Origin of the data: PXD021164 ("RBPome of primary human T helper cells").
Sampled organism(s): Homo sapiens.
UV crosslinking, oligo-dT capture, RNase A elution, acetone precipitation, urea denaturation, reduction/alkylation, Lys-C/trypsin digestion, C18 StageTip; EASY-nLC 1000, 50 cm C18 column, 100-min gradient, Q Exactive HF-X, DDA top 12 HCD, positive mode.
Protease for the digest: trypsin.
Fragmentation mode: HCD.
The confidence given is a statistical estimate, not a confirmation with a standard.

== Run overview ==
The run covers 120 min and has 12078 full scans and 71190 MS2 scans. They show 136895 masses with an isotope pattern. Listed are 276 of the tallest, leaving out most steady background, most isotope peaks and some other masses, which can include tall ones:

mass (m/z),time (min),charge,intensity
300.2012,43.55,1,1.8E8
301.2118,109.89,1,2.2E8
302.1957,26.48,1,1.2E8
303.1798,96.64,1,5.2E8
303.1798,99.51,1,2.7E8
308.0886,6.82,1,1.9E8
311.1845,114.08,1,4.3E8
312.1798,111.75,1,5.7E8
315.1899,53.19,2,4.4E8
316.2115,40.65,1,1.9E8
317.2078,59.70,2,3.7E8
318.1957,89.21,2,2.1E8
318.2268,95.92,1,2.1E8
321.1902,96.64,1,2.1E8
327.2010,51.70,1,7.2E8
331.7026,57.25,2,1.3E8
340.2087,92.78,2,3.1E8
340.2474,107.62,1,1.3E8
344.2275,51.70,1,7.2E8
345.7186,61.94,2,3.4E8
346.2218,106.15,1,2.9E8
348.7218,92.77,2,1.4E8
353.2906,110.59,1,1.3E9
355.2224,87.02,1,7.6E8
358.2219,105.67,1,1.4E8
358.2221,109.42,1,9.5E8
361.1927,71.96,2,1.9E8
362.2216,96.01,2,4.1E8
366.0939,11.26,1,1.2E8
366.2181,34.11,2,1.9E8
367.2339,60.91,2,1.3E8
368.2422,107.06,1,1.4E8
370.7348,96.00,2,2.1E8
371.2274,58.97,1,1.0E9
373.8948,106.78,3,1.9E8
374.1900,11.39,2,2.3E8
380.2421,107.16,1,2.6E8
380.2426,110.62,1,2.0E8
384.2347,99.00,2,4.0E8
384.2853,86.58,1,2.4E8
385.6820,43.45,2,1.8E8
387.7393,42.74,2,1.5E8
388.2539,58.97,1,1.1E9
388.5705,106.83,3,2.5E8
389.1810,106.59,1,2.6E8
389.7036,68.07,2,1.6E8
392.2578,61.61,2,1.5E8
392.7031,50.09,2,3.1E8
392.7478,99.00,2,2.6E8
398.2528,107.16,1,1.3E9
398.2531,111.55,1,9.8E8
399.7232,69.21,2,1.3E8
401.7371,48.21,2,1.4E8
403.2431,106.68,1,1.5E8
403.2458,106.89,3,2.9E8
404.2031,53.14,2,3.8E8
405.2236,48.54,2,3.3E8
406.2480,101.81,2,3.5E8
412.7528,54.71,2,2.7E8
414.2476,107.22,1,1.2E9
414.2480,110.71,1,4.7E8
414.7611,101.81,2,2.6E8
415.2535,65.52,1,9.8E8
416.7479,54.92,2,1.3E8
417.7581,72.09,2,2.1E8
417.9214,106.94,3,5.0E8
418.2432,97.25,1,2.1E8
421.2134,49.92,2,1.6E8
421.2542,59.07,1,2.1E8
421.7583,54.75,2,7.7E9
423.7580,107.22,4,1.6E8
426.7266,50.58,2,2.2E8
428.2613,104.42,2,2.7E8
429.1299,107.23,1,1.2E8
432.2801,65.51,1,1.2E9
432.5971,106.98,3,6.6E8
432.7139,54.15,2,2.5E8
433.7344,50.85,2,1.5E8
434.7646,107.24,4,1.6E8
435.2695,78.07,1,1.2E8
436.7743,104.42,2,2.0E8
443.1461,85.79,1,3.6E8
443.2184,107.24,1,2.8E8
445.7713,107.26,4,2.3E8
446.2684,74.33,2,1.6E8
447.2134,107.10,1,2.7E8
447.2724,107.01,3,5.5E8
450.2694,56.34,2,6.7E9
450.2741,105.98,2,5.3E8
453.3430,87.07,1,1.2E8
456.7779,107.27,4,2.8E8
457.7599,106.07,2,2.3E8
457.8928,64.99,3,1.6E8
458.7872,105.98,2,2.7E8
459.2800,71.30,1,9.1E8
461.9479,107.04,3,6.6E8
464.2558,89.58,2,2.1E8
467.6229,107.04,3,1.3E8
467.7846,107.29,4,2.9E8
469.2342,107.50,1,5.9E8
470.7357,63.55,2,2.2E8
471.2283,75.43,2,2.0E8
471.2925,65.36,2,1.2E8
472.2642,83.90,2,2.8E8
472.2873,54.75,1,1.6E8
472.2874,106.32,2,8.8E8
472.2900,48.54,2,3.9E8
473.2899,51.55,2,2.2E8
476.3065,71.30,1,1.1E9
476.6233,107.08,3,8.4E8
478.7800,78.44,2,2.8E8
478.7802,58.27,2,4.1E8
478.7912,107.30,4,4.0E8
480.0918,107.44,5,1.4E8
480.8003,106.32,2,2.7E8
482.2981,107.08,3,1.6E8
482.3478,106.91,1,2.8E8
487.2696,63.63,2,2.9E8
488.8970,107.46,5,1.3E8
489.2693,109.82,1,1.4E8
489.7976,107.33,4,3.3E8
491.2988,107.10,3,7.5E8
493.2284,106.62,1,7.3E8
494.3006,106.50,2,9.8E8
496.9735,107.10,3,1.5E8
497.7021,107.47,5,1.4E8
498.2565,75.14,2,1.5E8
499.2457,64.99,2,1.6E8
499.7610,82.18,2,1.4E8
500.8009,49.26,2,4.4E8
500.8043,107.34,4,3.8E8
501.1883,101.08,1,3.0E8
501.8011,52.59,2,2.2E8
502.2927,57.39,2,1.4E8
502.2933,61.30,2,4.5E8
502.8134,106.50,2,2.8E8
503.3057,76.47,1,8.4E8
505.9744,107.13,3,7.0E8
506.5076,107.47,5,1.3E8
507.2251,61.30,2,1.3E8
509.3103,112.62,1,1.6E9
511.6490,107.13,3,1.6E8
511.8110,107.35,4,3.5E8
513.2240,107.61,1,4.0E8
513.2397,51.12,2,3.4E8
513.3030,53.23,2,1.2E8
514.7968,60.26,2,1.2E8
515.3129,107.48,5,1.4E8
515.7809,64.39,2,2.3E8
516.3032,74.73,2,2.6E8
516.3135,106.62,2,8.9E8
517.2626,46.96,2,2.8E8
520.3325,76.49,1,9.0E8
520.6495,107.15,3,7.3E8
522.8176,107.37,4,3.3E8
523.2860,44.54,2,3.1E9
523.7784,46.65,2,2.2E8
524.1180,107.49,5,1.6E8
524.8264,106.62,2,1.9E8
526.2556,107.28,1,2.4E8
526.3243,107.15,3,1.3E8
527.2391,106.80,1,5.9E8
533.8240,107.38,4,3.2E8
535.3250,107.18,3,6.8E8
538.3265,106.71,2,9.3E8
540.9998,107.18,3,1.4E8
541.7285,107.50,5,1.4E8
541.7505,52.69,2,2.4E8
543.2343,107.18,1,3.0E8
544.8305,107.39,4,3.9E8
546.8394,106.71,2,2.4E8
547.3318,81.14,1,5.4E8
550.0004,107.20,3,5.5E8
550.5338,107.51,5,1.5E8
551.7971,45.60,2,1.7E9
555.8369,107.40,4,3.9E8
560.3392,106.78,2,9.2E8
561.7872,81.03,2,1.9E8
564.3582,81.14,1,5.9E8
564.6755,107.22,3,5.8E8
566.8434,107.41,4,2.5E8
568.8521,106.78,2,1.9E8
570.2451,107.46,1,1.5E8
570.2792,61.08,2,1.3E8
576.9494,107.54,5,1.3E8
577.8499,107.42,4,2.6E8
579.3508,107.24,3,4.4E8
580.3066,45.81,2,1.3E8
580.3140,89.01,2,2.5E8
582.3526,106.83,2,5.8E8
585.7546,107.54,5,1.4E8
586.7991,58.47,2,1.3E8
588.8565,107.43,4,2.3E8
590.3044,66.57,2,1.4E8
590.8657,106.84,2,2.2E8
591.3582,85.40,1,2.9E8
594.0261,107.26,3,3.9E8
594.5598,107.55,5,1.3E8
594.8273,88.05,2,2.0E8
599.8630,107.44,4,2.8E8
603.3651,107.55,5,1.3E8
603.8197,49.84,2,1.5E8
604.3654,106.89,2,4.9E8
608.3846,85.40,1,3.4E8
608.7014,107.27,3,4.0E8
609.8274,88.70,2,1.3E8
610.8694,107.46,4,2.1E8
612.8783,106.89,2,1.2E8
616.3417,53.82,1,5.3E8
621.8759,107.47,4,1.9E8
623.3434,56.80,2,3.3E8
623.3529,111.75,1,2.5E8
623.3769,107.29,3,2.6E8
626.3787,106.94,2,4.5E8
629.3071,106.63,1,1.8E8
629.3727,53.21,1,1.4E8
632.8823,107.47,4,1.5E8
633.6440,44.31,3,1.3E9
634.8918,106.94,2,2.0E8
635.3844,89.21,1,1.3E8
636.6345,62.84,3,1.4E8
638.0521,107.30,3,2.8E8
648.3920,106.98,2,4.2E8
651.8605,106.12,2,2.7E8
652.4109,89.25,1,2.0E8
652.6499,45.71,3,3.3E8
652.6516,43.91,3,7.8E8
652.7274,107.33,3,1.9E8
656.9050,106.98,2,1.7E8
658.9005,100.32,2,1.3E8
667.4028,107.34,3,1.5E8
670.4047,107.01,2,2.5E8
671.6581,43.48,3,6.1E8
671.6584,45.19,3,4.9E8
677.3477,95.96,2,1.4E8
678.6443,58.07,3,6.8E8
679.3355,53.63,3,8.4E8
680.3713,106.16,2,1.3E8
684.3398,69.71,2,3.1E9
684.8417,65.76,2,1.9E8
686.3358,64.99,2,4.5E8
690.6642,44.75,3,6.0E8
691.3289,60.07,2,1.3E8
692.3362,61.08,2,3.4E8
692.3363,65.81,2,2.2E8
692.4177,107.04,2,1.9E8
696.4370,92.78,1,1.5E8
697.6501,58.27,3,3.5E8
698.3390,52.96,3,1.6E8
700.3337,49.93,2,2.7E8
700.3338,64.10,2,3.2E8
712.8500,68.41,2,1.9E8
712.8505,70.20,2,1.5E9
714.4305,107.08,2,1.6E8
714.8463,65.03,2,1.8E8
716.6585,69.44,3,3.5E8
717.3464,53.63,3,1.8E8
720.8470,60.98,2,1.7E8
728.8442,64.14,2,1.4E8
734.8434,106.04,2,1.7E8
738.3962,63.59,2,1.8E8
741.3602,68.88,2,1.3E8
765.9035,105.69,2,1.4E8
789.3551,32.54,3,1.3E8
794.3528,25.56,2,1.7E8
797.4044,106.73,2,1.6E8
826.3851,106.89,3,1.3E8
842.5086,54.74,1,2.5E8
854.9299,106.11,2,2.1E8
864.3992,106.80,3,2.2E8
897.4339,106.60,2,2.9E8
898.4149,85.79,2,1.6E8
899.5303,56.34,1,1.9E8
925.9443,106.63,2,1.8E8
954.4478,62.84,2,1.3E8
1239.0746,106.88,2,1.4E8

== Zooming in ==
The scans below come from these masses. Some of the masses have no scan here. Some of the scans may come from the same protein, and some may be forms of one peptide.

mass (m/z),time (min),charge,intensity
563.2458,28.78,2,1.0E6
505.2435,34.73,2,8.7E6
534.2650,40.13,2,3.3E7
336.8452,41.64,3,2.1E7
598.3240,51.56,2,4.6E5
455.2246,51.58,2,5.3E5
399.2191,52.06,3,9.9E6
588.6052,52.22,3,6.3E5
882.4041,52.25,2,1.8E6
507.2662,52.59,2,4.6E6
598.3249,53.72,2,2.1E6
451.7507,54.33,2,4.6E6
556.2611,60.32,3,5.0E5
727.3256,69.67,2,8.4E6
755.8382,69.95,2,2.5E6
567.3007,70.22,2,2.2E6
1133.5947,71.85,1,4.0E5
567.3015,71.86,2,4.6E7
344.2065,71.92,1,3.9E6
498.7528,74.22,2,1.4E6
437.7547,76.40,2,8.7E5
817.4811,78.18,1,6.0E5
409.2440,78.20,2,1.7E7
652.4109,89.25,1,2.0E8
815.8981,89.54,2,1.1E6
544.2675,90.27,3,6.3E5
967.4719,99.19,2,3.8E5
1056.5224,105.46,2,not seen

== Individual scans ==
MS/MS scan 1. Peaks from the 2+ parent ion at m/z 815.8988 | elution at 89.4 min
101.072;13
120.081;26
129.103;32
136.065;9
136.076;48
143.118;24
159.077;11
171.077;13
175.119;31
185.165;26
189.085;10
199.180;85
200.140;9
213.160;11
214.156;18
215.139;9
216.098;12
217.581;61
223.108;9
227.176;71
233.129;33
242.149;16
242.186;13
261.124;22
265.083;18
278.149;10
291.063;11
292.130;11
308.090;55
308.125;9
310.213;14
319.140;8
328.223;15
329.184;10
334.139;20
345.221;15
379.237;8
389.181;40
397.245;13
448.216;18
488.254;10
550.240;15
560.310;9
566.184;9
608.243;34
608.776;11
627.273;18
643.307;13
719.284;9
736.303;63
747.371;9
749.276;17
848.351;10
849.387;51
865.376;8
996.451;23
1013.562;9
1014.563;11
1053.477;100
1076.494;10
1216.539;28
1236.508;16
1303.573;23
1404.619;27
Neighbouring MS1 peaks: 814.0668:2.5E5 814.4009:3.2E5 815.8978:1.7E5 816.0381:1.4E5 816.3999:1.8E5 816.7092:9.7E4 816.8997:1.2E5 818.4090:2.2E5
Peak annotations:
| m/z | ion |
|---|---|
| 101.072 | imm. Q |
| 120.081 | imm. F |
| 136.076 | imm. Y |
| 171.077 | internal TS-H2O |
| 175.119 | y1 |
| 189.085 | internal TS |
| 199.180 | a2 |
| 214.156 | internal IQ-CO |
| 215.139 | internal LT |
| 227.176 | b2 |
| 242.149 | internal IQ |
| 308.125 | internal SYG |
| 310.213 | b3-H2O |
| 328.223 | b3 |
| 397.245 | b4-H2O |
| 448.216 | y3 |
| 560.310 | b5-H2O |
| 608.243 | y4 |
| 608.776 | y9 2+ |
| 719.284 | y5-NH3 |
| 736.303 | y5 |
| 849.387 | y6 |
| 996.451 | y7 |
| 1053.477 | y8 |
| 1216.539 | y9 |
| 1303.573 | y10 |
| 1404.619 | y11 |
What it could be:
1. LLTSYGFIQC[+57.0215]SE[+57.0215]R (0.75)
From: Cold shock domain-containing protein E1 (CSDE1, O75534), if the peptide is right

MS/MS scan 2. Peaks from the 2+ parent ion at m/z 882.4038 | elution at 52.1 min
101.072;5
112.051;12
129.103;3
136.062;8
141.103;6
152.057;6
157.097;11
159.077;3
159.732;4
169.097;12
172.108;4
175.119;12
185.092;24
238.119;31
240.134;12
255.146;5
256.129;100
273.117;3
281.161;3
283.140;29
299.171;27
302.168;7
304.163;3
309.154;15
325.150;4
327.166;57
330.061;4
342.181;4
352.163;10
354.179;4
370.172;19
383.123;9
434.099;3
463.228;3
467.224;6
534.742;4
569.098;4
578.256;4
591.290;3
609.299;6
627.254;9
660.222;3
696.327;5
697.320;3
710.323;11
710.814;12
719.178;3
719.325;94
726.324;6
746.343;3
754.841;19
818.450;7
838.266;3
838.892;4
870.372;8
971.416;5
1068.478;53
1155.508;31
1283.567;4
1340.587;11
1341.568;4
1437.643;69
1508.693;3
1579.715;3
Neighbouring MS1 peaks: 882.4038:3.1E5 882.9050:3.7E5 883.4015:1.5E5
Peak annotations:
| m/z | ion |
|---|---|
| 101.072 | imm. Q |
| 141.103 | internal PA-CO |
| 157.097 | a2 |
| 159.077 | internal TG |
| 169.097 | internal PA |
| 175.119 | y1 |
| 185.092 | b2 |
| 238.119 | b3-H2O |
| 240.134 | internal PAA |
| 256.129 | b3 |
| 273.117 | internal GQS |
| 283.140 | internal PGQ |
| 299.171 | a4 |
| 304.163 | y2 |
| 309.154 | b4-H2O |
| 327.166 | b4 |
| 354.179 | internal APGQ |
| 370.172 | internal PGQS |
| 463.228 | b6-H2O |
| 467.224 | y3 |
| 534.742 | y9 2+ |
| 578.256 | y10 2+ |
| 591.290 | b7-H2O |
| 609.299 | b7 |
| 627.254 | y4 |
| 696.327 | b8 |
| 710.323 | y13-H2O 2+ |
| 710.814 | y13-NH3 2+ |
| 719.325 | y13 2+ |
| 726.324 | y5 |
| 754.841 | y14 2+ |
| 838.892 | y16 2+ |
| 870.372 | y7 |
| 971.416 | y8 |
| 1068.478 | y9 |
| 1155.508 | y10 |
| 1283.567 | y11 |
| 1340.587 | y12 |
| 1437.643 | y13 |
| 1579.715 | y15 |
What it could be:
1. SPAAPGQSPTGSVC[+57.0215]YER (0.99)
From: Cold shock domain-containing protein E1 (CSDE1, O75534)

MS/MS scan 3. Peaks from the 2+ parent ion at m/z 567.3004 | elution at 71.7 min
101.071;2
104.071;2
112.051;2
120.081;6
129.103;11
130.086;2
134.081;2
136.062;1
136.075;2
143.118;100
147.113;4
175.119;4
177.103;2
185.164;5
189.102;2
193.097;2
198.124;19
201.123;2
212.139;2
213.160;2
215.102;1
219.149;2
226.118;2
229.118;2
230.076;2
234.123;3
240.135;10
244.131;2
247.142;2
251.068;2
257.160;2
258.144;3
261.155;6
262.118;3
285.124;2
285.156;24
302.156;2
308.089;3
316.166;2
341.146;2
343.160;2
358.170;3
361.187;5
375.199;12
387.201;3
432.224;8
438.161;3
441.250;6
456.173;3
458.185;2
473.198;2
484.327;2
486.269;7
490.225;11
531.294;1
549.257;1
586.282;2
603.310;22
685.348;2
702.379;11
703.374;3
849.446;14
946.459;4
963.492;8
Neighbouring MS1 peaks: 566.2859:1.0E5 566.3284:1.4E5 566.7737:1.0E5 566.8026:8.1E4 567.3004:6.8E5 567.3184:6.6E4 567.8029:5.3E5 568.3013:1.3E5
Peak annotations:
| m/z | ion |
|---|---|
| 120.081 | imm. F |
| 129.103 | y1-H2O |
| 130.086 | y1-NH3 |
| 143.118 | a1 |
| 147.113 | y1 |
| 185.164 | internal VI-CO |
| 201.123 | internal ID-CO |
| 213.160 | internal VI |
| 219.149 | internal FV-CO |
| 229.118 | internal ID |
| 230.076 | internal DN |
| 234.123 | internal NF-CO |
| 244.131 | y2-NH3 |
| 247.142 | internal FV |
| 257.160 | a2 |
| 261.155 | y2 |
| 262.118 | internal NF |
| 285.156 | b2 |
| 302.156 | y5 2+ |
| 343.160 | internal IDN |
| 358.170 | y3-NH3 |
| 361.187 | internal NFV |
| 375.199 | y3 |
| 432.224 | b3 |
| 473.198 | y4-NH3 |
| 490.225 | y4 |
| 531.294 | b4 |
| 586.282 | y5-NH3 |
| 603.310 | y5 |
| 685.348 | y6-NH3 |
| 702.379 | y6 |
| 849.446 | y7 |
| 946.459 | y8-NH3 |
| 963.492 | y8 |
What it could be:
1. [+57.0215]-INFVIDNNK (0.90)
From: Cold shock domain-containing protein E1 (CSDE1, O75534)

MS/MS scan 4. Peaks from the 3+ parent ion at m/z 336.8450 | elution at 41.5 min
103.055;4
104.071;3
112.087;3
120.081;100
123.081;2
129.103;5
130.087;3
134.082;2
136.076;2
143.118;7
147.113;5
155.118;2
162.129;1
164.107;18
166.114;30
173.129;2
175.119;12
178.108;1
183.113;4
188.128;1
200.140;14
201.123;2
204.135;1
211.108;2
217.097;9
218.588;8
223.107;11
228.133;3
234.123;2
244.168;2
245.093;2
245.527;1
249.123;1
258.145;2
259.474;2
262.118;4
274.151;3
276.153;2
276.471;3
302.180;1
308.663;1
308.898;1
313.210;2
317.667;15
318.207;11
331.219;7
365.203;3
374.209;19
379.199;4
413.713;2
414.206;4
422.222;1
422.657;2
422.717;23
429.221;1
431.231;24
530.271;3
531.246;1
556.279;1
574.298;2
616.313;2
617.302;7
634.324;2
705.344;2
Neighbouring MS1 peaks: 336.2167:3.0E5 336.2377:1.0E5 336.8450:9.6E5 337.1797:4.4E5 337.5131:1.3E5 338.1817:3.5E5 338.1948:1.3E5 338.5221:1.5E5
Peak annotations:
| m/z | ion |
|---|---|
| 112.087 | imm. R-NH3 |
| 120.081 | imm. F |
| 166.114 | y2 2+ |
| 173.129 | internal IS-CO |
| 175.119 | y1 |
| 183.113 | internal IS-H2O |
| 200.140 | internal NI-CO |
| 201.123 | internal IS |
| 228.133 | internal NI |
| 234.123 | a2 |
| 245.093 | b2-NH3 |
| 262.118 | b2 |
| 274.151 | y4 2+ |
| 308.663 | y5-H2O 2+ |
| 313.210 | y2-H2O |
| 317.667 | y5 2+ |
| 331.219 | y2 |
| 365.203 | y6-H2O 2+ |
| 374.209 | y6 2+ |
| 422.222 | y7-H2O 2+ |
| 422.717 | y7-NH3 2+ |
| 429.221 | y3-NH3 |
| 431.231 | y7 2+ |
| 530.271 | y4-NH3 |
| 616.313 | y5-H2O |
| 617.302 | y5-NH3 |
| 634.324 | y5 |
What it could be:
1. FNISTDRR (0.99)
From: Cold shock domain-containing protein E1 (CSDE1, O75534)

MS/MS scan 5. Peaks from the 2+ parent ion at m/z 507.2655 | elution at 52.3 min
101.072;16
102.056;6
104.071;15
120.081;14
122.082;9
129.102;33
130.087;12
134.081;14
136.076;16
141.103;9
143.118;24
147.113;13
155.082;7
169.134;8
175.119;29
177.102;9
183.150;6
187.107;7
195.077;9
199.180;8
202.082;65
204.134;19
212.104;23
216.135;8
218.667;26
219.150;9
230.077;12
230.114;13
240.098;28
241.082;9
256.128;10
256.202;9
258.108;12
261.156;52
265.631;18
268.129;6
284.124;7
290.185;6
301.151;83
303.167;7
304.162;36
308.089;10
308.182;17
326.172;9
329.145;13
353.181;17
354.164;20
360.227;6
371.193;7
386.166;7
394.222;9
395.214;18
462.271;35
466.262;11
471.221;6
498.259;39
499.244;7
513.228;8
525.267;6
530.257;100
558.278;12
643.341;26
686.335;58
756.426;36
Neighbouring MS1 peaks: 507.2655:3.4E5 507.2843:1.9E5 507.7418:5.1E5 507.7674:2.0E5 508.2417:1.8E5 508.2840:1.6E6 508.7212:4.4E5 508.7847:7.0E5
Peak annotations:
| m/z | ion |
|---|---|
| 101.072 | a1 |
| 102.056 | imm. E |
| 175.119 | y1 |
| 230.114 | a2 |
| 240.098 | b2-H2O |
| 241.082 | b2-NH3 |
| 258.108 | b2 |
| 265.631 | y4 2+ |
| 304.162 | y2 |
| 353.181 | b3-H2O |
| 354.164 | b3-NH3 |
| 371.193 | b3 |
| 466.262 | b4-H2O |
| 498.259 | precursor-H2O 2+ |
| 513.228 | y4-NH3 |
| 530.257 | y4 |
| 643.341 | y5 |
| 756.426 | y6 |
What it could be:
1. QEILPEER (0.99)
From: Cold shock domain-containing protein E1 (CSDE1, O75534)

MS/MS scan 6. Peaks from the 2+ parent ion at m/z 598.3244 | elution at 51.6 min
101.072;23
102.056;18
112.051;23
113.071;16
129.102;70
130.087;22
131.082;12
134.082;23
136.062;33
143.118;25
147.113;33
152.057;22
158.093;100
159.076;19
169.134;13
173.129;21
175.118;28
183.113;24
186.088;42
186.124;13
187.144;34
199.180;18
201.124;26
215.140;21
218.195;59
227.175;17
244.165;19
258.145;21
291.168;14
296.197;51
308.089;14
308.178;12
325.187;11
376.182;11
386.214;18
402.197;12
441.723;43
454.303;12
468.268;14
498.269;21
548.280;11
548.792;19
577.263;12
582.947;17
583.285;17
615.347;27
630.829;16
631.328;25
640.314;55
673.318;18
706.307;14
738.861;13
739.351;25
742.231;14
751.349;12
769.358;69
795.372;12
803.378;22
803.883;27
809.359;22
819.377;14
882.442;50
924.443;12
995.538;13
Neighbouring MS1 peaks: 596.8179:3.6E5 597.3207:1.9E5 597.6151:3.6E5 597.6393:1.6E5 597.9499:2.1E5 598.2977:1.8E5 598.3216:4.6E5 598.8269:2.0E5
Peak annotations:
| m/z | ion |
|---|---|
| 102.056 | imm. E |
| 158.093 | y1-NH3 |
| 173.129 | a2 |
| 175.118 | y1 |
| 183.113 | b2-H2O |
| 201.124 | b2 |
| 296.197 | b3-H2O |
| 376.182 | y6-H2O 2+ |
| 441.723 | y7 2+ |
| 468.268 | y3 |
| 498.269 | y8 2+ |
| 548.792 | y9 2+ |
| 583.285 | y4 |
| 640.314 | y5 |
| 751.349 | y6-H2O |
| 769.358 | y6 |
| 882.442 | y7 |
| 995.538 | y8 |
What it could be:
1. VTLLEGDH[+57.0215]VR (0.70)
From: Cold shock domain-containing protein E1 (CSDE1, O75534), if the peptide is right

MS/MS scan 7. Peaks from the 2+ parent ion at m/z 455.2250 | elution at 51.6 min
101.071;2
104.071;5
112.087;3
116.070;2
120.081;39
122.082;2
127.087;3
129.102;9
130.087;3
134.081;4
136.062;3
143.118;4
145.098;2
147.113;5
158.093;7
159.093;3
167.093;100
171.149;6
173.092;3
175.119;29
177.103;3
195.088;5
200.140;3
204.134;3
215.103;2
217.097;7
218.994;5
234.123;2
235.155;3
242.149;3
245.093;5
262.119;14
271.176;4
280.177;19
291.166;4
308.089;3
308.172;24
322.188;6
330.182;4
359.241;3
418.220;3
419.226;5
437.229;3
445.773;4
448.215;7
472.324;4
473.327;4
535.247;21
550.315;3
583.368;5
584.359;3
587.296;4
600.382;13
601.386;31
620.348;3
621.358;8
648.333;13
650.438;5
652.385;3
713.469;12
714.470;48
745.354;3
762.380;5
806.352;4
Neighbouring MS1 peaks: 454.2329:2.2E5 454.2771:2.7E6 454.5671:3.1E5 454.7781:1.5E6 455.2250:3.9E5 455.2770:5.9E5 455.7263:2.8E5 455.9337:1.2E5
Compared with scan 4, the neutral mass is about 99.08 Da lighter. The peaks in common include scan 4's b2 and y1. Shifted by that mass: scan 4's y5 to 535.247 (y4 here).
Peak annotations:
| m/z | ion |
|---|---|
| 112.087 | imm. R-NH3 |
| 120.081 | imm. F |
| 158.093 | y1-NH3 |
| 175.119 | y1 |
| 234.123 | a2 |
| 245.093 | b2-NH3 |
| 262.119 | b2 |
| 448.215 | y3 |
| 535.247 | y4 |
| 648.333 | y5 |
| 745.354 | y6-NH3 |
| 762.380 | y6 |
What it could be:
1. FNISTD[+57.0215]R (0.75)
From: Cold shock domain-containing protein E1 (CSDE1, O75534), if the peptide is right

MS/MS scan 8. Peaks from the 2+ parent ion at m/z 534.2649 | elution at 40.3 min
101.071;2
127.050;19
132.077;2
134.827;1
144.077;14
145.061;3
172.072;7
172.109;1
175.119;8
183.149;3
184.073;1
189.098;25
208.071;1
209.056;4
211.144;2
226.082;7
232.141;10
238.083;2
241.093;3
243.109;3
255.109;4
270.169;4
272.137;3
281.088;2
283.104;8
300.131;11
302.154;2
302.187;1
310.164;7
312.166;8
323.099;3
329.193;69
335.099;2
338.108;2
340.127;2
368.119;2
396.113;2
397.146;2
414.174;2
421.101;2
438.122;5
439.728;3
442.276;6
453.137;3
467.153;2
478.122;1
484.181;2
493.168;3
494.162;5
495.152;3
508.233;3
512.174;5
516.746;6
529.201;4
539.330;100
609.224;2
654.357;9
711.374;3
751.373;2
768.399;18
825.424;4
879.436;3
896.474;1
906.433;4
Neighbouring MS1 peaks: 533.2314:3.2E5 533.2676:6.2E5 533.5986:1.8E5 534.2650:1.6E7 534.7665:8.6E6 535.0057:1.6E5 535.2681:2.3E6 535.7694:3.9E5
Peak annotations:
| m/z | ion |
|---|---|
| 101.071 | imm. Q |
| 144.077 | a1 |
| 172.072 | b1 |
| 175.119 | y1 |
| 183.149 | internal PL-CO |
| 211.144 | internal PL |
| 232.141 | y2 |
| 243.109 | internal QN |
| 270.169 | y5 2+ |
| 272.137 | a2 |
| 283.104 | b2-NH3 |
| 300.131 | b2 |
| 312.166 | y3-NH3 |
| 329.193 | y3 |
| 397.146 | b3-NH3 |
| 414.174 | b3 |
| 439.728 | y8-H2O 2+ |
| 442.276 | y4 |
| 512.174 | b4-NH3 |
| 529.201 | b4 |
| 539.330 | y5 |
| 609.224 | b5-NH3 |
| 654.357 | y6 |
| 751.373 | y7-NH3 |
| 768.399 | y7 |
| 879.436 | y8-NH3 |
What it could be:
1. [+57.0215]-NQNDPLPGR (0.90)
From: Cold shock domain-containing protein E1 (CSDE1, O75534)

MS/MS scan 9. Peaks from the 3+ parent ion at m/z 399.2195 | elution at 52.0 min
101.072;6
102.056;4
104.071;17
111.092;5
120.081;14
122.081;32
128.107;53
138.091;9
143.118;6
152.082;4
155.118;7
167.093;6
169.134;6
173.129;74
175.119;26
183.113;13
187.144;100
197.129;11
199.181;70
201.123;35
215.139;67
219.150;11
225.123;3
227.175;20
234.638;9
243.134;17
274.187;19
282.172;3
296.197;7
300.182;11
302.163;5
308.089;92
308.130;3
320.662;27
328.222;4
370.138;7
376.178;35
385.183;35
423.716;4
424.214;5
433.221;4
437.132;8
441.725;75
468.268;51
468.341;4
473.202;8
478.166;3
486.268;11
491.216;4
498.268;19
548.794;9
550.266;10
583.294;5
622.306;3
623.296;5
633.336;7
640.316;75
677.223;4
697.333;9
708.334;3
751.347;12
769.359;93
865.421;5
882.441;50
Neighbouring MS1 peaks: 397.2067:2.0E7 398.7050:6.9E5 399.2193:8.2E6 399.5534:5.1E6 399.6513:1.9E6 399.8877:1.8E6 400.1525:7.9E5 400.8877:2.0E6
Peak annotations:
| m/z | ion |
|---|---|
| 102.056 | imm. E |
| 173.129 | a2 |
| 175.119 | y1 |
| 183.113 | b2-H2O |
| 187.144 | internal TL-CO |
| 197.129 | internal TL-H2O |
| 199.181 | internal LL-CO |
| 201.123 | b2 |
| 215.139 | internal TL |
| 225.123 | internal LE-H2O |
| 227.175 | internal LL |
| 234.638 | y3 2+ |
| 243.134 | internal LE |
| 274.187 | y2 |
| 296.197 | b3-H2O |
| 320.662 | y5 2+ |
| 328.222 | internal TLL |
| 376.178 | y6-H2O 2+ |
| 385.183 | y6 2+ |
| 441.725 | y7 2+ |
| 468.268 | y3 |
| 498.268 | y8 2+ |
| 548.794 | y9 2+ |
| 583.294 | y4 |
| 622.306 | y5-H2O |
| 623.296 | y5-NH3 |
| 640.316 | y5 |
| 751.347 | y6-H2O |
| 769.359 | y6 |
| 865.421 | y7-NH3 |
| 882.441 | y7 |
What it could be:
1. VTLLEGDH[+57.0215]VR (0.75)
From: Cold shock domain-containing protein E1 (CSDE1, O75534), if the peptide is right

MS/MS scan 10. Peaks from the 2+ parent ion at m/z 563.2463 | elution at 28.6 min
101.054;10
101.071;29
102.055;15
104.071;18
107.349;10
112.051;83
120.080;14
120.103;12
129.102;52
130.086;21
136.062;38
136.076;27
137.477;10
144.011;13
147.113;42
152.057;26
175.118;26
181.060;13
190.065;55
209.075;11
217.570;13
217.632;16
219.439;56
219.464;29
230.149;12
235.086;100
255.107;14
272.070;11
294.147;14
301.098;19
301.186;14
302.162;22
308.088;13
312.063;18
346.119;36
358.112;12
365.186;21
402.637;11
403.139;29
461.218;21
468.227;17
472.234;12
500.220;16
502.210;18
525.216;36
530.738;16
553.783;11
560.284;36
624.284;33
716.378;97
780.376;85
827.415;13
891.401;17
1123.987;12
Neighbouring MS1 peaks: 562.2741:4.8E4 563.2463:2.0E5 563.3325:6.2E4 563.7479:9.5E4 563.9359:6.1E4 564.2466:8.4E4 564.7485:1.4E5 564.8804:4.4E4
Peak annotations:
| m/z | ion |
|---|---|
| 101.071 | imm. Q |
| 129.102 | y1-H2O |
| 130.086 | y1-NH3 |
| 147.113 | y1 |
| 190.065 | a1 |
| 230.149 | y2-CH4SO |
| 294.147 | y2 |
| 301.186 | y3-CH4SO |
| 346.119 | b2 |
| 365.186 | y3 |
| 403.139 | b3 |
| 461.218 | y4-CH4SO |
| 502.210 | b4 |
| 525.216 | y4 |
| 560.284 | y5-CH4SO |
| 624.284 | y5 |
| 716.378 | y7-CH4SO |
| 780.376 | y7 |
| 891.401 | y8-NH3 |
What it could be:
1. [+57.0215]-C[+57.0215]QGVVC[+57.0215]AM[+15.9949]K (0.75)
From: Cold shock domain-containing protein E1 (CSDE1, O75534), if the peptide is right

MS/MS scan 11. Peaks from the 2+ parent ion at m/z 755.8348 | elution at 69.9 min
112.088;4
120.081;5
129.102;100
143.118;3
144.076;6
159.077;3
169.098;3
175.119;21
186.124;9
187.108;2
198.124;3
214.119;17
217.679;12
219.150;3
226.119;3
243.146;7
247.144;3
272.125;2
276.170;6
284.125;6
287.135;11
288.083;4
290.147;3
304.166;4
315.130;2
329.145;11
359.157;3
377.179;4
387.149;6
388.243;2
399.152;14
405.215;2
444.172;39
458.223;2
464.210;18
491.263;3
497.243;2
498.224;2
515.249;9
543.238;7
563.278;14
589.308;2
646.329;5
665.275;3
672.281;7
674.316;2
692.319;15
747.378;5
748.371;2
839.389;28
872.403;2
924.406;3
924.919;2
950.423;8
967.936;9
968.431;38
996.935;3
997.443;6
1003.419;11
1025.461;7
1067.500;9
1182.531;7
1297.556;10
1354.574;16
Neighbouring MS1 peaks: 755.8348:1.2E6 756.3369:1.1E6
Peak annotations:
| m/z | ion |
|---|---|
| 112.088 | imm. R-NH3 |
| 120.081 | imm. F |
| 129.102 | a1 |
| 169.098 | internal VS-H2O |
| 175.119 | y1 |
| 186.124 | a2 |
| 187.108 | internal VS |
| 214.119 | b2 |
| 288.083 | internal GDD |
| 290.147 | y2 |
| 329.145 | b3 |
| 377.179 | y3 |
| 387.149 | internal GDDV |
| 444.172 | b4 |
| 464.210 | y4 |
| 515.249 | a5 |
| 543.238 | b5 |
| 563.278 | y5 |
| 672.281 | b6 |
| 674.316 | y6-H2O |
| 692.319 | y6 |
| 839.389 | y7 |
| 950.423 | y8-H2O |
| 968.431 | y8 |
| 1067.500 | y9 |
| 1182.531 | y10 |
| 1297.556 | y11 |
| 1354.574 | y12 |
What it could be:
1. [+57.0215]-VGDDVEFEVSSDR (0.90)
From: Cold shock domain-containing protein E1 (CSDE1, O75534)

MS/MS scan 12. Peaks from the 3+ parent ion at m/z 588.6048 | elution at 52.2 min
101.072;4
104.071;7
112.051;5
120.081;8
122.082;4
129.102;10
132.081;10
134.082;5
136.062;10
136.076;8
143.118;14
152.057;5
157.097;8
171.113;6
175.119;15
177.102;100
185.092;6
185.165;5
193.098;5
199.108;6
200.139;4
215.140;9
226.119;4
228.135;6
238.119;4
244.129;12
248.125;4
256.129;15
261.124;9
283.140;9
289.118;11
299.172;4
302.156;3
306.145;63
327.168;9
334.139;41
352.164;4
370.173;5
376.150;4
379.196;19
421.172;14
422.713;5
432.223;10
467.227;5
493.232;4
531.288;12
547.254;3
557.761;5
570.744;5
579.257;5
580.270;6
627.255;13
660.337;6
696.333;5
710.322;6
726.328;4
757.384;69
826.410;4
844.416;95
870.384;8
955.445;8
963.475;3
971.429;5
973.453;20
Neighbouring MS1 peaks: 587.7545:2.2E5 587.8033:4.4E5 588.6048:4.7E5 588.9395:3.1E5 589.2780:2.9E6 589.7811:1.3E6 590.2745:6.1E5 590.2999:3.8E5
The same neutral mass as scan 2, at another charge and at about the same time. Shared peaks include scan 2's b4, b8, y1, y3, y4, y5, y7 and y8.
Peak annotations:
| m/z | ion |
|---|---|
| 101.072 | imm. Q |
| 136.076 | imm. Y |
| 157.097 | a2 |
| 175.119 | y1 |
| 185.092 | b2 |
| 228.135 | a3 |
| 238.119 | b3-H2O |
| 256.129 | b3 |
| 299.172 | a4 |
| 327.168 | b4 |
| 467.227 | y3 |
| 627.255 | y4 |
| 696.333 | b8 |
| 710.322 | y13-H2O 2+ |
| 726.328 | y5 |
| 870.384 | y7 |
| 971.429 | y8 |
What it could be:
1. SPAAPGQSPTGSVC[+57.0215]YER (0.90)
From: Cold shock domain-containing protein E1 (CSDE1, O75534)

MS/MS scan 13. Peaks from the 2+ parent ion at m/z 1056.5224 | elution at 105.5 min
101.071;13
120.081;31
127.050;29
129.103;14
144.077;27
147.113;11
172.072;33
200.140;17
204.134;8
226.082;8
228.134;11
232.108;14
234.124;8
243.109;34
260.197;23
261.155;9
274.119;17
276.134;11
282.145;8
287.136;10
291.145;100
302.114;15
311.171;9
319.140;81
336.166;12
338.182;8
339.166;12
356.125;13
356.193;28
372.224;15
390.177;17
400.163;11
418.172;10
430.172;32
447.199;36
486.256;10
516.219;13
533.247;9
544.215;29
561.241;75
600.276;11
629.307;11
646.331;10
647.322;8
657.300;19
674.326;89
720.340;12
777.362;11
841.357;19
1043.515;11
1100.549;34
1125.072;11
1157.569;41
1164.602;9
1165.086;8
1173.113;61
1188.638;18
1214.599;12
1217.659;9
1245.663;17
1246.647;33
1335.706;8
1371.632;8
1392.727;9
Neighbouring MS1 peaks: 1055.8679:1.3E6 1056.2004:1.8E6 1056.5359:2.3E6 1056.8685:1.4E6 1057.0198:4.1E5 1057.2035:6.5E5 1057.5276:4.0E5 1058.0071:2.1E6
Peak annotations:
| m/z | ion |
|---|---|
| 101.071 | imm. Q |
| 120.081 | imm. F |
| 287.136 | b3 |
| 629.307 | y5-H2O |
| 647.322 | y5 |
| 777.362 | y6-NH3 |
| 1371.632 | y11 |
What it could be:
1. ATNIEVLSNTFQFTNE[+57.0215]AR (0.25)
2. C[+57.0215]FIKPTETLERSLEM[+15.9949]NK (0.05)
Different peptides fit this precursor.
From: Cold shock domain-containing protein E1 (CSDE1, O75534), if the peptide is right

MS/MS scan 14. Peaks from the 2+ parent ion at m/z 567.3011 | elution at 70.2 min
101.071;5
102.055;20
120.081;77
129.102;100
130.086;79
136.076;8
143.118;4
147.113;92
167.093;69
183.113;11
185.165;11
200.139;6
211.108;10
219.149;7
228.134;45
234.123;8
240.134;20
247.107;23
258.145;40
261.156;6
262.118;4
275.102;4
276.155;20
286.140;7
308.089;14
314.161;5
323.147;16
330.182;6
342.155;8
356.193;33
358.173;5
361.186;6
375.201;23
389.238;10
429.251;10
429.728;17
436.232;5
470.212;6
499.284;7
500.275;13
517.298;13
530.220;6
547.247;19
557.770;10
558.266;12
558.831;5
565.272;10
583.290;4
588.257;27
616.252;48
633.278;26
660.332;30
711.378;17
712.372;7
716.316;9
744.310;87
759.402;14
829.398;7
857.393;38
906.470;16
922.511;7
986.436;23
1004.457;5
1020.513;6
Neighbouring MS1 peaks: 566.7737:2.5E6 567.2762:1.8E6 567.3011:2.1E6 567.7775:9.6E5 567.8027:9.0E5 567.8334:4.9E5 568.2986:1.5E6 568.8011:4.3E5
Peak annotations:
| m/z | ion |
|---|---|
| 120.081 | imm. F |
| 129.102 | y1-H2O |
| 130.086 | y1-NH3 |
| 147.113 | y1 |
| 200.139 | a2 |
| 211.108 | b2-NH3 |
| 228.134 | b2 |
| 261.156 | y2 |
| 358.173 | b3-NH3 |
| 361.186 | internal NFV |
| 375.201 | b3 |
| 530.220 | y4-NH3 |
| 547.247 | y4 |
| 660.332 | y5 |
| 759.402 | b6 |
| 906.470 | y7 |
| 1020.513 | y8 |
What it could be:
1. INFVID[+57.0215]NNK (0.75)
From: Cold shock domain-containing protein E1 (CSDE1, O75534), if the peptide is right

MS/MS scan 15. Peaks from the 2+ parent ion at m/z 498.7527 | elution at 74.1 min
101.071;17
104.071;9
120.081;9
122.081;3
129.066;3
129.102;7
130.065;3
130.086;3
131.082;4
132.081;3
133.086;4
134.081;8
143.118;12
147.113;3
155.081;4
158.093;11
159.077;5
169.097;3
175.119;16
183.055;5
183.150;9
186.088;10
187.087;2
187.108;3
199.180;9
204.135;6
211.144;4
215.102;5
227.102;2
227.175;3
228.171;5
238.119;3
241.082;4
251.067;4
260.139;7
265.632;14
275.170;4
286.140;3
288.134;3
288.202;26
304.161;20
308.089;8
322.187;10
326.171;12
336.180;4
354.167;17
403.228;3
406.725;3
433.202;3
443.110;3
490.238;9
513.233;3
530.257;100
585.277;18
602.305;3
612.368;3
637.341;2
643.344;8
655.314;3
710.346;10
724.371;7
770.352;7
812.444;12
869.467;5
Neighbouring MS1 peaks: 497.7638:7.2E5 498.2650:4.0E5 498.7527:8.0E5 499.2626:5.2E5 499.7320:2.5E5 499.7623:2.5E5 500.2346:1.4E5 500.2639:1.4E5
Relative to scan 5, the neutral mass is about 17.03 Da lighter. Recurring here: that scan's y1, y2, y4, y4 2+ and y5. Moved by the same mass: scan 5's b2 to 241.082, b3 to 354.167.
Peak annotations:
| m/z | ion |
|---|---|
| 101.071 | imm. Q |
| 158.093 | y1-NH3 |
| 175.119 | y1 |
| 183.150 | internal LP-CO |
| 199.180 | internal IL-CO |
| 211.144 | internal LP |
| 227.102 | internal PE |
| 227.175 | internal IL |
| 241.082 | b2 |
| 265.632 | y4 2+ |
| 304.161 | y2 |
| 326.171 | a3 |
| 354.167 | b3 |
| 433.202 | y3 |
| 490.238 | precursor-NH3 2+ |
| 513.233 | y4-NH3 |
| 530.257 | y4 |
| 643.344 | y5 |
What it could be:
1. [-17.0265]-QEILPEER (0.99)
From: Cold shock domain-containing protein E1 (CSDE1, O75534)

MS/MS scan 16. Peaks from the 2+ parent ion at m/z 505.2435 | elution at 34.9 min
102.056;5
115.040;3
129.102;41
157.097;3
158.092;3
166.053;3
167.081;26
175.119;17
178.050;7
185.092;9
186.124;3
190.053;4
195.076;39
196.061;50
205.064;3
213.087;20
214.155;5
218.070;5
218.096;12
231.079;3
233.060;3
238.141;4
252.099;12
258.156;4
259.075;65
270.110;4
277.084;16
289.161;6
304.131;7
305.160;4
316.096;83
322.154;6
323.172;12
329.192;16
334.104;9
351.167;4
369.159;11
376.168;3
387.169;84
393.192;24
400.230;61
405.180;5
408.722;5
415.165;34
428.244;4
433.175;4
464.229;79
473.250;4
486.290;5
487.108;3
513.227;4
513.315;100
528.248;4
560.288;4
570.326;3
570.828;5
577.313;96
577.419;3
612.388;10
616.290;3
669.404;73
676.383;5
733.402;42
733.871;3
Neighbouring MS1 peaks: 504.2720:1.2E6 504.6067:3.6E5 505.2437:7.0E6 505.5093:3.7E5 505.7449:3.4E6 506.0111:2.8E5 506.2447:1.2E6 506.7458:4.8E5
Peak annotations:
| m/z | ion |
|---|---|
| 102.056 | a1 |
| 129.102 | internal GV-CO |
| 157.097 | internal GV |
| 158.092 | y1-NH3 |
| 175.119 | y1 |
| 205.064 | internal M[+15.9949]G |
| 213.087 | b2-CH4SO |
| 258.156 | y2-CH4SO |
| 259.075 | b2-H2O |
| 270.110 | b3-CH4SO |
| 277.084 | b2 |
| 289.161 | y5 2+ |
| 304.131 | internal M[+15.9949]GV |
| 316.096 | b3-H2O |
| 322.154 | y2 |
| 329.192 | y3-CH4SO |
| 334.104 | b3 |
| 376.168 | y3-NH3 |
| 393.192 | y3 |
| 400.230 | y4-CH4SO |
| 405.180 | a4 |
| 415.165 | b4-H2O |
| 433.175 | b4 |
| 464.229 | y4 |
| 513.315 | y5-CH4SO |
| 528.248 | b5-H2O |
| 560.288 | y5-NH3 |
| 577.313 | y5 |
| 669.404 | y7-CH4SO |
| 676.383 | y6 |
| 733.402 | y7 |
What it could be:
1. EM[+15.9949]GVIAAM[+15.9949]R (0.99)
From: Cold shock domain-containing protein E1 (CSDE1, O75534)

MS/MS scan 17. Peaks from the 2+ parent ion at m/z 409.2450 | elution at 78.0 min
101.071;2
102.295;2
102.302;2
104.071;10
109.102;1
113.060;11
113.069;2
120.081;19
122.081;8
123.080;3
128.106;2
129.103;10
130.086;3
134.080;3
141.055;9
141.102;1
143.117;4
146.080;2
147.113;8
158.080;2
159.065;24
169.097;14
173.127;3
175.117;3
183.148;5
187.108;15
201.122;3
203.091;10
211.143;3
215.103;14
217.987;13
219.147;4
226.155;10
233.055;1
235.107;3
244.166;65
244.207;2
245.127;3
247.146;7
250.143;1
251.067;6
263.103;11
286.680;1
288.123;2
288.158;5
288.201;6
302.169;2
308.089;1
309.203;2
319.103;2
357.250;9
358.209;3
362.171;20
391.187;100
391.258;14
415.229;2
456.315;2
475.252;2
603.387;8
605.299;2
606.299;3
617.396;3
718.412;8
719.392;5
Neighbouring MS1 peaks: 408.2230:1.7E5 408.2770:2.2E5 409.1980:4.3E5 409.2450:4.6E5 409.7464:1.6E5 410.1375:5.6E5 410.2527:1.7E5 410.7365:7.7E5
Peak annotations:
| m/z | ion |
|---|---|
| 120.081 | imm. F |
| 129.103 | y1-H2O |
| 130.086 | y1-NH3 |
| 147.113 | y1 |
| 187.108 | a2 |
| 215.103 | b2 |
| 226.155 | y2-H2O |
| 244.166 | y2 |
| 357.250 | y3 |
| 362.171 | b3 |
| 456.315 | y4 |
| 475.252 | internal DFVI |
| 603.387 | y5 |
| 718.412 | y6 |
What it could be:
1. VDFVIPK (0.99)
From: Cold shock domain-containing protein E1 (CSDE1, O75534)

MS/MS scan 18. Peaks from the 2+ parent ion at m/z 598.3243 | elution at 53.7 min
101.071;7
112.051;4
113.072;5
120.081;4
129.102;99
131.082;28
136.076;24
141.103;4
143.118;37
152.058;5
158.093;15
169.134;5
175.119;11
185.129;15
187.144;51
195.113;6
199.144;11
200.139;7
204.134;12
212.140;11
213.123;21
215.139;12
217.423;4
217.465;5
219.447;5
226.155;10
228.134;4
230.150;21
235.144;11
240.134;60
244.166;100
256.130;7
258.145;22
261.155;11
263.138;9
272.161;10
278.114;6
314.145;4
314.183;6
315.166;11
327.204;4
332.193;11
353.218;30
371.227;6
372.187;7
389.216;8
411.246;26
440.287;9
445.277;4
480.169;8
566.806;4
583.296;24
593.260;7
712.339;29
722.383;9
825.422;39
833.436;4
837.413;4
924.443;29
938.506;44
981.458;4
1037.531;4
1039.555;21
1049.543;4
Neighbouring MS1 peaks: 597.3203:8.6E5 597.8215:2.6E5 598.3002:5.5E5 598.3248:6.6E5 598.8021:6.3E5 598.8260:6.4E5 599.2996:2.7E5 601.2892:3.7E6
Peak annotations:
| m/z | ion |
|---|---|
| 129.102 | a1 |
| 158.093 | y1-NH3 |
| 175.119 | y1 |
| 187.144 | internal TL-CO |
| 215.139 | internal TL |
| 230.150 | a2 |
| 240.134 | b2-H2O |
| 258.145 | b2 |
| 353.218 | b3-H2O |
| 371.227 | b3 |
| 411.246 | y3 |
| 583.296 | y5 |
| 712.339 | y6 |
| 825.422 | y7 |
| 938.506 | y8 |
| 1039.555 | y9 |
What it could be:
1. [+57.0215]-VTLLEGDHVR (0.80)
From: Cold shock domain-containing protein E1 (CSDE1, O75534), if the peptide is right

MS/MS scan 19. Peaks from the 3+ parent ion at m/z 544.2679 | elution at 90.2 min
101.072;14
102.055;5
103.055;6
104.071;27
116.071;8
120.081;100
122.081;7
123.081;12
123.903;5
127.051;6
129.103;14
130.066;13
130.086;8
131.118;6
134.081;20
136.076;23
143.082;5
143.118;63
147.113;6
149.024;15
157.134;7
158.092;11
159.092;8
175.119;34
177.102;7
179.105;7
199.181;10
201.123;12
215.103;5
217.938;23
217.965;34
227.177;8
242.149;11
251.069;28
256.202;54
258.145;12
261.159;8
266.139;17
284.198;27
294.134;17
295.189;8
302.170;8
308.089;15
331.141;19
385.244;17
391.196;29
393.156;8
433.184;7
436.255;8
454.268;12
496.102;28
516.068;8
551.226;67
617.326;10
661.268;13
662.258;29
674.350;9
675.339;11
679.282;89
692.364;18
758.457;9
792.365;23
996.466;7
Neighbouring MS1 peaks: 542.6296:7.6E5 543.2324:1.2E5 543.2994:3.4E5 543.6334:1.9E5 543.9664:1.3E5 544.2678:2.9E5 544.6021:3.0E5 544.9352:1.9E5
Peak annotations:
| m/z | ion |
|---|---|
| 101.072 | imm. Q |
| 102.055 | imm. E |
| 120.081 | imm. F |
| 136.076 | imm. Y |
| 143.118 | a1 |
| 158.092 | y1-NH3 |
| 175.119 | y1 |
| 242.149 | internal IQ |
| 256.202 | a2 |
| 261.159 | internal FI |
| 284.198 | b2 |
| 302.170 | internal LTS |
| 331.141 | y5-H2O 2+ |
| 385.244 | b3 |
| 391.196 | y3 |
| 454.268 | b4-H2O |
| 551.226 | y4 |
| 617.326 | b5-H2O |
| 661.268 | y5-H2O |
| 662.258 | y5-NH3 |
| 674.350 | b6-H2O |
| 679.282 | y5 |
| 692.364 | b6 |
| 792.365 | y6 |
| 996.466 | y8 |
What it could be:
1. [+57.0215]-LLTSYGFIQC[+57.0215]SER (0.70)
From: Cold shock domain-containing protein E1 (CSDE1, O75534), if the peptide is right

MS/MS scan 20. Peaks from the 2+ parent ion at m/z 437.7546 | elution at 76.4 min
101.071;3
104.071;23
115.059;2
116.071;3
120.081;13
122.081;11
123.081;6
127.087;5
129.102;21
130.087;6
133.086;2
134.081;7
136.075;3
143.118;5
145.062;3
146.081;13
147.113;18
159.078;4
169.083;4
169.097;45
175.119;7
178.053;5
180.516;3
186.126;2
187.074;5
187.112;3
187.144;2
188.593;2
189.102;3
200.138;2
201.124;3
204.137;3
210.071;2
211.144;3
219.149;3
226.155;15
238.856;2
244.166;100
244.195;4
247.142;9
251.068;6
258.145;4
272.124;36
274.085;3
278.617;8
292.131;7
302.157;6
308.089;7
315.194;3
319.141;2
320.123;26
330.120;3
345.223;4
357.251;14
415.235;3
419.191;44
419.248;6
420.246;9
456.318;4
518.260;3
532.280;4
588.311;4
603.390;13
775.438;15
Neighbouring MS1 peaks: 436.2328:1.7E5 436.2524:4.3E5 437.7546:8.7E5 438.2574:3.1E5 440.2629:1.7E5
Compared with scan 17, the neutral mass is about 57.02 Da heavier. The peaks in common include scan 17's y1, y2, y3, y4 and y5. Moved by the same mass: scan 17's b2 to 272.124, b3 to 419.191, y6 to 775.438.
Peak annotations:
| m/z | ion |
|---|---|
| 120.081 | imm. F |
| 129.102 | y1-H2O |
| 130.087 | y1-NH3 |
| 147.113 | y1 |
| 211.144 | internal IP |
| 219.149 | internal FV-CO |
| 226.155 | y2-H2O |
| 244.166 | y2 |
| 247.142 | internal FV |
| 272.124 | b2 |
| 292.131 | internal D[+57.0215]F-CO |
| 320.123 | internal D[+57.0215]F |
| 357.251 | y3 |
| 419.191 | b3 |
| 456.318 | y4 |
| 518.260 | b4 |
| 532.280 | internal D[+57.0215]FVI |
| 603.390 | y5 |
| 775.438 | y6 |
What it could be:
1. VD[+57.0215]FVIPK (0.70)
2. [+57.0215]-VDFVIPK (0.20)
Too few site-determining ions to place the modification firmly.
From: Cold shock domain-containing protein E1 (CSDE1, O75534)

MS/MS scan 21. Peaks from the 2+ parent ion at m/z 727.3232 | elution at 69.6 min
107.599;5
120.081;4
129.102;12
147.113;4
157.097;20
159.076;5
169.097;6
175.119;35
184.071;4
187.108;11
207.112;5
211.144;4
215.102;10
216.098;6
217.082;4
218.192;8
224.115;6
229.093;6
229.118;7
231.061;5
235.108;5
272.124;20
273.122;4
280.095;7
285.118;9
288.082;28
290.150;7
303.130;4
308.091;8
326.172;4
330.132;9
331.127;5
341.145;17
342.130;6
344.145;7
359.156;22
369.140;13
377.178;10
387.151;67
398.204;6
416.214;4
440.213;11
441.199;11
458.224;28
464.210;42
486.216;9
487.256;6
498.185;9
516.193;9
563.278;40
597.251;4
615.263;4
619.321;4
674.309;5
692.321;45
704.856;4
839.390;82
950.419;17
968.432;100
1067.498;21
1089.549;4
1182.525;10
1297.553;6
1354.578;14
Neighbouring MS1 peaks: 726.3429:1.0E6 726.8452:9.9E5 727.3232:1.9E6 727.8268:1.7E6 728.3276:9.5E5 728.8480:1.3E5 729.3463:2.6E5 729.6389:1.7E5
Against scan 11, the neutral mass is about 57.02 Da lighter. The peaks in common include scan 11's y5, y6, y7, y8, y9, y10, y11 and y12. Shifted by that mass: that scan's b2 to 157.097, b3 to 272.124, b4 to 387.151, b5 to 486.216, b6 to 615.263.
Peak annotations:
| m/z | ion |
|---|---|
| 120.081 | imm. F |
| 129.102 | a2 |
| 157.097 | b2 |
| 169.097 | internal VS-H2O |
| 175.119 | y1 |
| 187.108 | internal VS |
| 215.102 | internal DV |
| 229.118 | internal VE |
| 231.061 | internal DD |
| 272.124 | b3 |
| 273.122 | y2-NH3 |
| 288.082 | internal GDD |
| 290.150 | y2 |
| 330.132 | internal DDV |
| 344.145 | internal DVE |
| 359.156 | a4 |
| 369.140 | b4-H2O |
| 377.178 | y3 |
| 387.151 | b4 |
| 458.224 | a5 |
| 464.210 | y4 |
| 486.216 | b5 |
| 563.278 | y5 |
| 597.251 | b6-H2O |
| 615.263 | b6 |
| 674.309 | y6-H2O |
| 692.321 | y6 |
| 839.390 | y7 |
| 950.419 | y8-H2O |
| 968.432 | y8 |
| 1067.498 | y9 |
| 1182.525 | y10 |
| 1297.553 | y11 |
| 1354.578 | y12 |
What it could be:
1. VGDDVEFEVSSDR (0.99)
From: Cold shock domain-containing protein E1 (CSDE1, O75534)

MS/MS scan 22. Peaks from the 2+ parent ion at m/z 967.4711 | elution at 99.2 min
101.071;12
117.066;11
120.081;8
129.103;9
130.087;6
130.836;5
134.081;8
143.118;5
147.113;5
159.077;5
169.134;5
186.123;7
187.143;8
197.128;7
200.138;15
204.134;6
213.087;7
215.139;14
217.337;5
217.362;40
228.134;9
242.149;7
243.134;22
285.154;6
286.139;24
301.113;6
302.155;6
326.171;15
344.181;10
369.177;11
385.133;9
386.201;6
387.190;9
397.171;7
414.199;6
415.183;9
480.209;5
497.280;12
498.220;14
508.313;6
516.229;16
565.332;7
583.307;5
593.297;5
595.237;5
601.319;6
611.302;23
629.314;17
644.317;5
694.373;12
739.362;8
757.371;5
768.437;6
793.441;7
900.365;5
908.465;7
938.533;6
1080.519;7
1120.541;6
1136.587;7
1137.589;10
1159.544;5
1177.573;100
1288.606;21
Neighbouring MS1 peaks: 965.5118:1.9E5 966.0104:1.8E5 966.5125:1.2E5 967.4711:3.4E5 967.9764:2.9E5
Peak annotations:
| m/z | ion |
|---|---|
| 101.071 | imm. Q |
| 120.081 | imm. F |
| 129.103 | y1-H2O |
| 130.087 | y1-NH3 |
| 147.113 | y1 |
| 187.143 | internal TL-CO |
| 197.128 | internal TL-H2O |
| 215.139 | internal TL |
| 242.149 | internal LQ |
| 243.134 | internal LE |
| 286.139 | b3 |
| 326.171 | internal LET-H2O |
| 344.181 | internal LET |
| 385.133 | internal PGDD |
| 397.171 | b4-H2O |
| 415.183 | b4 |
| 498.220 | b5-H2O |
| 508.313 | y4 |
| 516.229 | b5 |
| 601.319 | a6 |
| 611.302 | b6-H2O |
| 629.314 | b6 |
| 644.317 | y11-H2O 2+ |
| 694.373 | y5 |
| 739.362 | b7-H2O |
| 757.371 | b7 |
| 793.441 | y6 |
| 908.465 | y7 |
| 1080.519 | y9 |
| 1177.573 | y10 |
| 1288.606 | y11-NH3 |
What it could be:
1. GDLETLQPGDDVE[+57.0215]FTIK (0.70)
From: Cold shock domain-containing protein E1 (CSDE1, O75534), if the peptide is right

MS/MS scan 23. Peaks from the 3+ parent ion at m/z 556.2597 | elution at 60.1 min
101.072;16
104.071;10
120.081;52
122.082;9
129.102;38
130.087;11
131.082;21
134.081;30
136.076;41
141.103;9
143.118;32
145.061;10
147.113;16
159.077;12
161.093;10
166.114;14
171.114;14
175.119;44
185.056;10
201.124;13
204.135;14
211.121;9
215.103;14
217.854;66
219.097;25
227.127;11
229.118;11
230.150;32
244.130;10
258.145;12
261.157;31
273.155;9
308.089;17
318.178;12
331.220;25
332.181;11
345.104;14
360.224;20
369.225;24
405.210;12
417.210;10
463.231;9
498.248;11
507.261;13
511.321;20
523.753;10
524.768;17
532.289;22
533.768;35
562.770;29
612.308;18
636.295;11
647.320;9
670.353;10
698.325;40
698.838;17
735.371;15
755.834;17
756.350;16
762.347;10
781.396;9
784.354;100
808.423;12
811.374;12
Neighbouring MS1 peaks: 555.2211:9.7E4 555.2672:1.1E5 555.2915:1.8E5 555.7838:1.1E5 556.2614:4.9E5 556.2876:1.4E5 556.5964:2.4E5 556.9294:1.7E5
Peak annotations:
| m/z | ion |
|---|---|
| 120.081 | imm. F |
| 129.102 | a2 |
| 166.114 | y2 2+ |
| 175.119 | y1 |
| 244.130 | a3 |
| 331.220 | y2 |
| 345.104 | internal GDD[+57.0215] |
| 498.248 | y8 2+ |
| 562.770 | y9 2+ |
| 612.308 | y10 2+ |
| 698.325 | y11 2+ |
| 755.834 | y12 2+ |
| 784.354 | y13 2+ |
What it could be:
1. VGDD[+57.0215]VEFEVSSDRR (0.85)
From: Cold shock domain-containing protein E1 (CSDE1, O75534)

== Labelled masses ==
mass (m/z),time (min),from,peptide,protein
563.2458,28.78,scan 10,[+57.0215]-C[+57.0215]QGVVC[+57.0215]AM[+15.9949]K (uncertain),"CSDE1, if the peptide is right"
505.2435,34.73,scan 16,EM[+15.9949]GVIAAM[+15.9949]R,CSDE1
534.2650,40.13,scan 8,[+57.0215]-NQNDPLPGR,CSDE1
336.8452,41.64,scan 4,FNISTDRR,CSDE1
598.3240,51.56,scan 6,VTLLEGDH[+57.0215]VR (uncertain),"CSDE1, if the peptide is right"
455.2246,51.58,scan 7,FNISTD[+57.0215]R (uncertain),"CSDE1, if the peptide is right"
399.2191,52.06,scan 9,VTLLEGDH[+57.0215]VR (uncertain),"CSDE1, if the peptide is right"
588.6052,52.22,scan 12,SPAAPGQSPTGSVC[+57.0215]YER,CSDE1
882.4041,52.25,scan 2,SPAAPGQSPTGSVC[+57.0215]YER,CSDE1
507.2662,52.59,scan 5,QEILPEER,CSDE1
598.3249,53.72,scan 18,[+57.0215]-VTLLEGDHVR (uncertain),"CSDE1, if the peptide is right"
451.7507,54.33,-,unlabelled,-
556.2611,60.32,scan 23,VGDD[+57.0215]VEFEVSSDRR,CSDE1
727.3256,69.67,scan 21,VGDDVEFEVSSDR,CSDE1
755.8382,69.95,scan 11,[+57.0215]-VGDDVEFEVSSDR,CSDE1
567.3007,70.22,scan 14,INFVID[+57.0215]NNK (uncertain),"CSDE1, if the peptide is right"
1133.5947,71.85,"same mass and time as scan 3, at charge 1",[+57.0215]-INFVIDNNK,CSDE1
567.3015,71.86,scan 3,[+57.0215]-INFVIDNNK,CSDE1
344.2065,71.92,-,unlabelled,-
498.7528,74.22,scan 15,[-17.0265]-QEILPEER,CSDE1
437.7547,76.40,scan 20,VD[+57.0215]FVIPK (site uncertain),CSDE1
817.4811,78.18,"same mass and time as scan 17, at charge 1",VDFVIPK,CSDE1
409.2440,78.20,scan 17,VDFVIPK,CSDE1
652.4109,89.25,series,"probably an ethoxylated polymer, in a series 44.026 Da apart in neutral mass",-
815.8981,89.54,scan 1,LLTSYGFIQC[+57.0215]SE[+57.0215]R (uncertain),"CSDE1, if the peptide is right"
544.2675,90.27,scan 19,[+57.0215]-LLTSYGFIQC[+57.0215]SER (uncertain),"CSDE1, if the peptide is right"
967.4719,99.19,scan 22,GDLETLQPGDDVE[+57.0215]FTIK (uncertain),"CSDE1, if the peptide is right"
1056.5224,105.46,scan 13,ATNIEVLSNTFQFTNE[+57.0215]AR (only a guess),"CSDE1, if the peptide is right"

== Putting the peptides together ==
- Scans 2, 3, 4, 5, 8, 11, 12, 15, 16, 17, 20, 21 and 23: 9 peptides of Cold shock domain-containing protein E1 (CSDE1, O75534). These scans cover residues 65-78, 92-99, 116-132, 158-166, 278-286, 289-295, 318-325 and 349-357 of its 798 residues. Scans 1, 6, 7, 9, 10, 13, 14, 18, 19 and 22 may belong here too.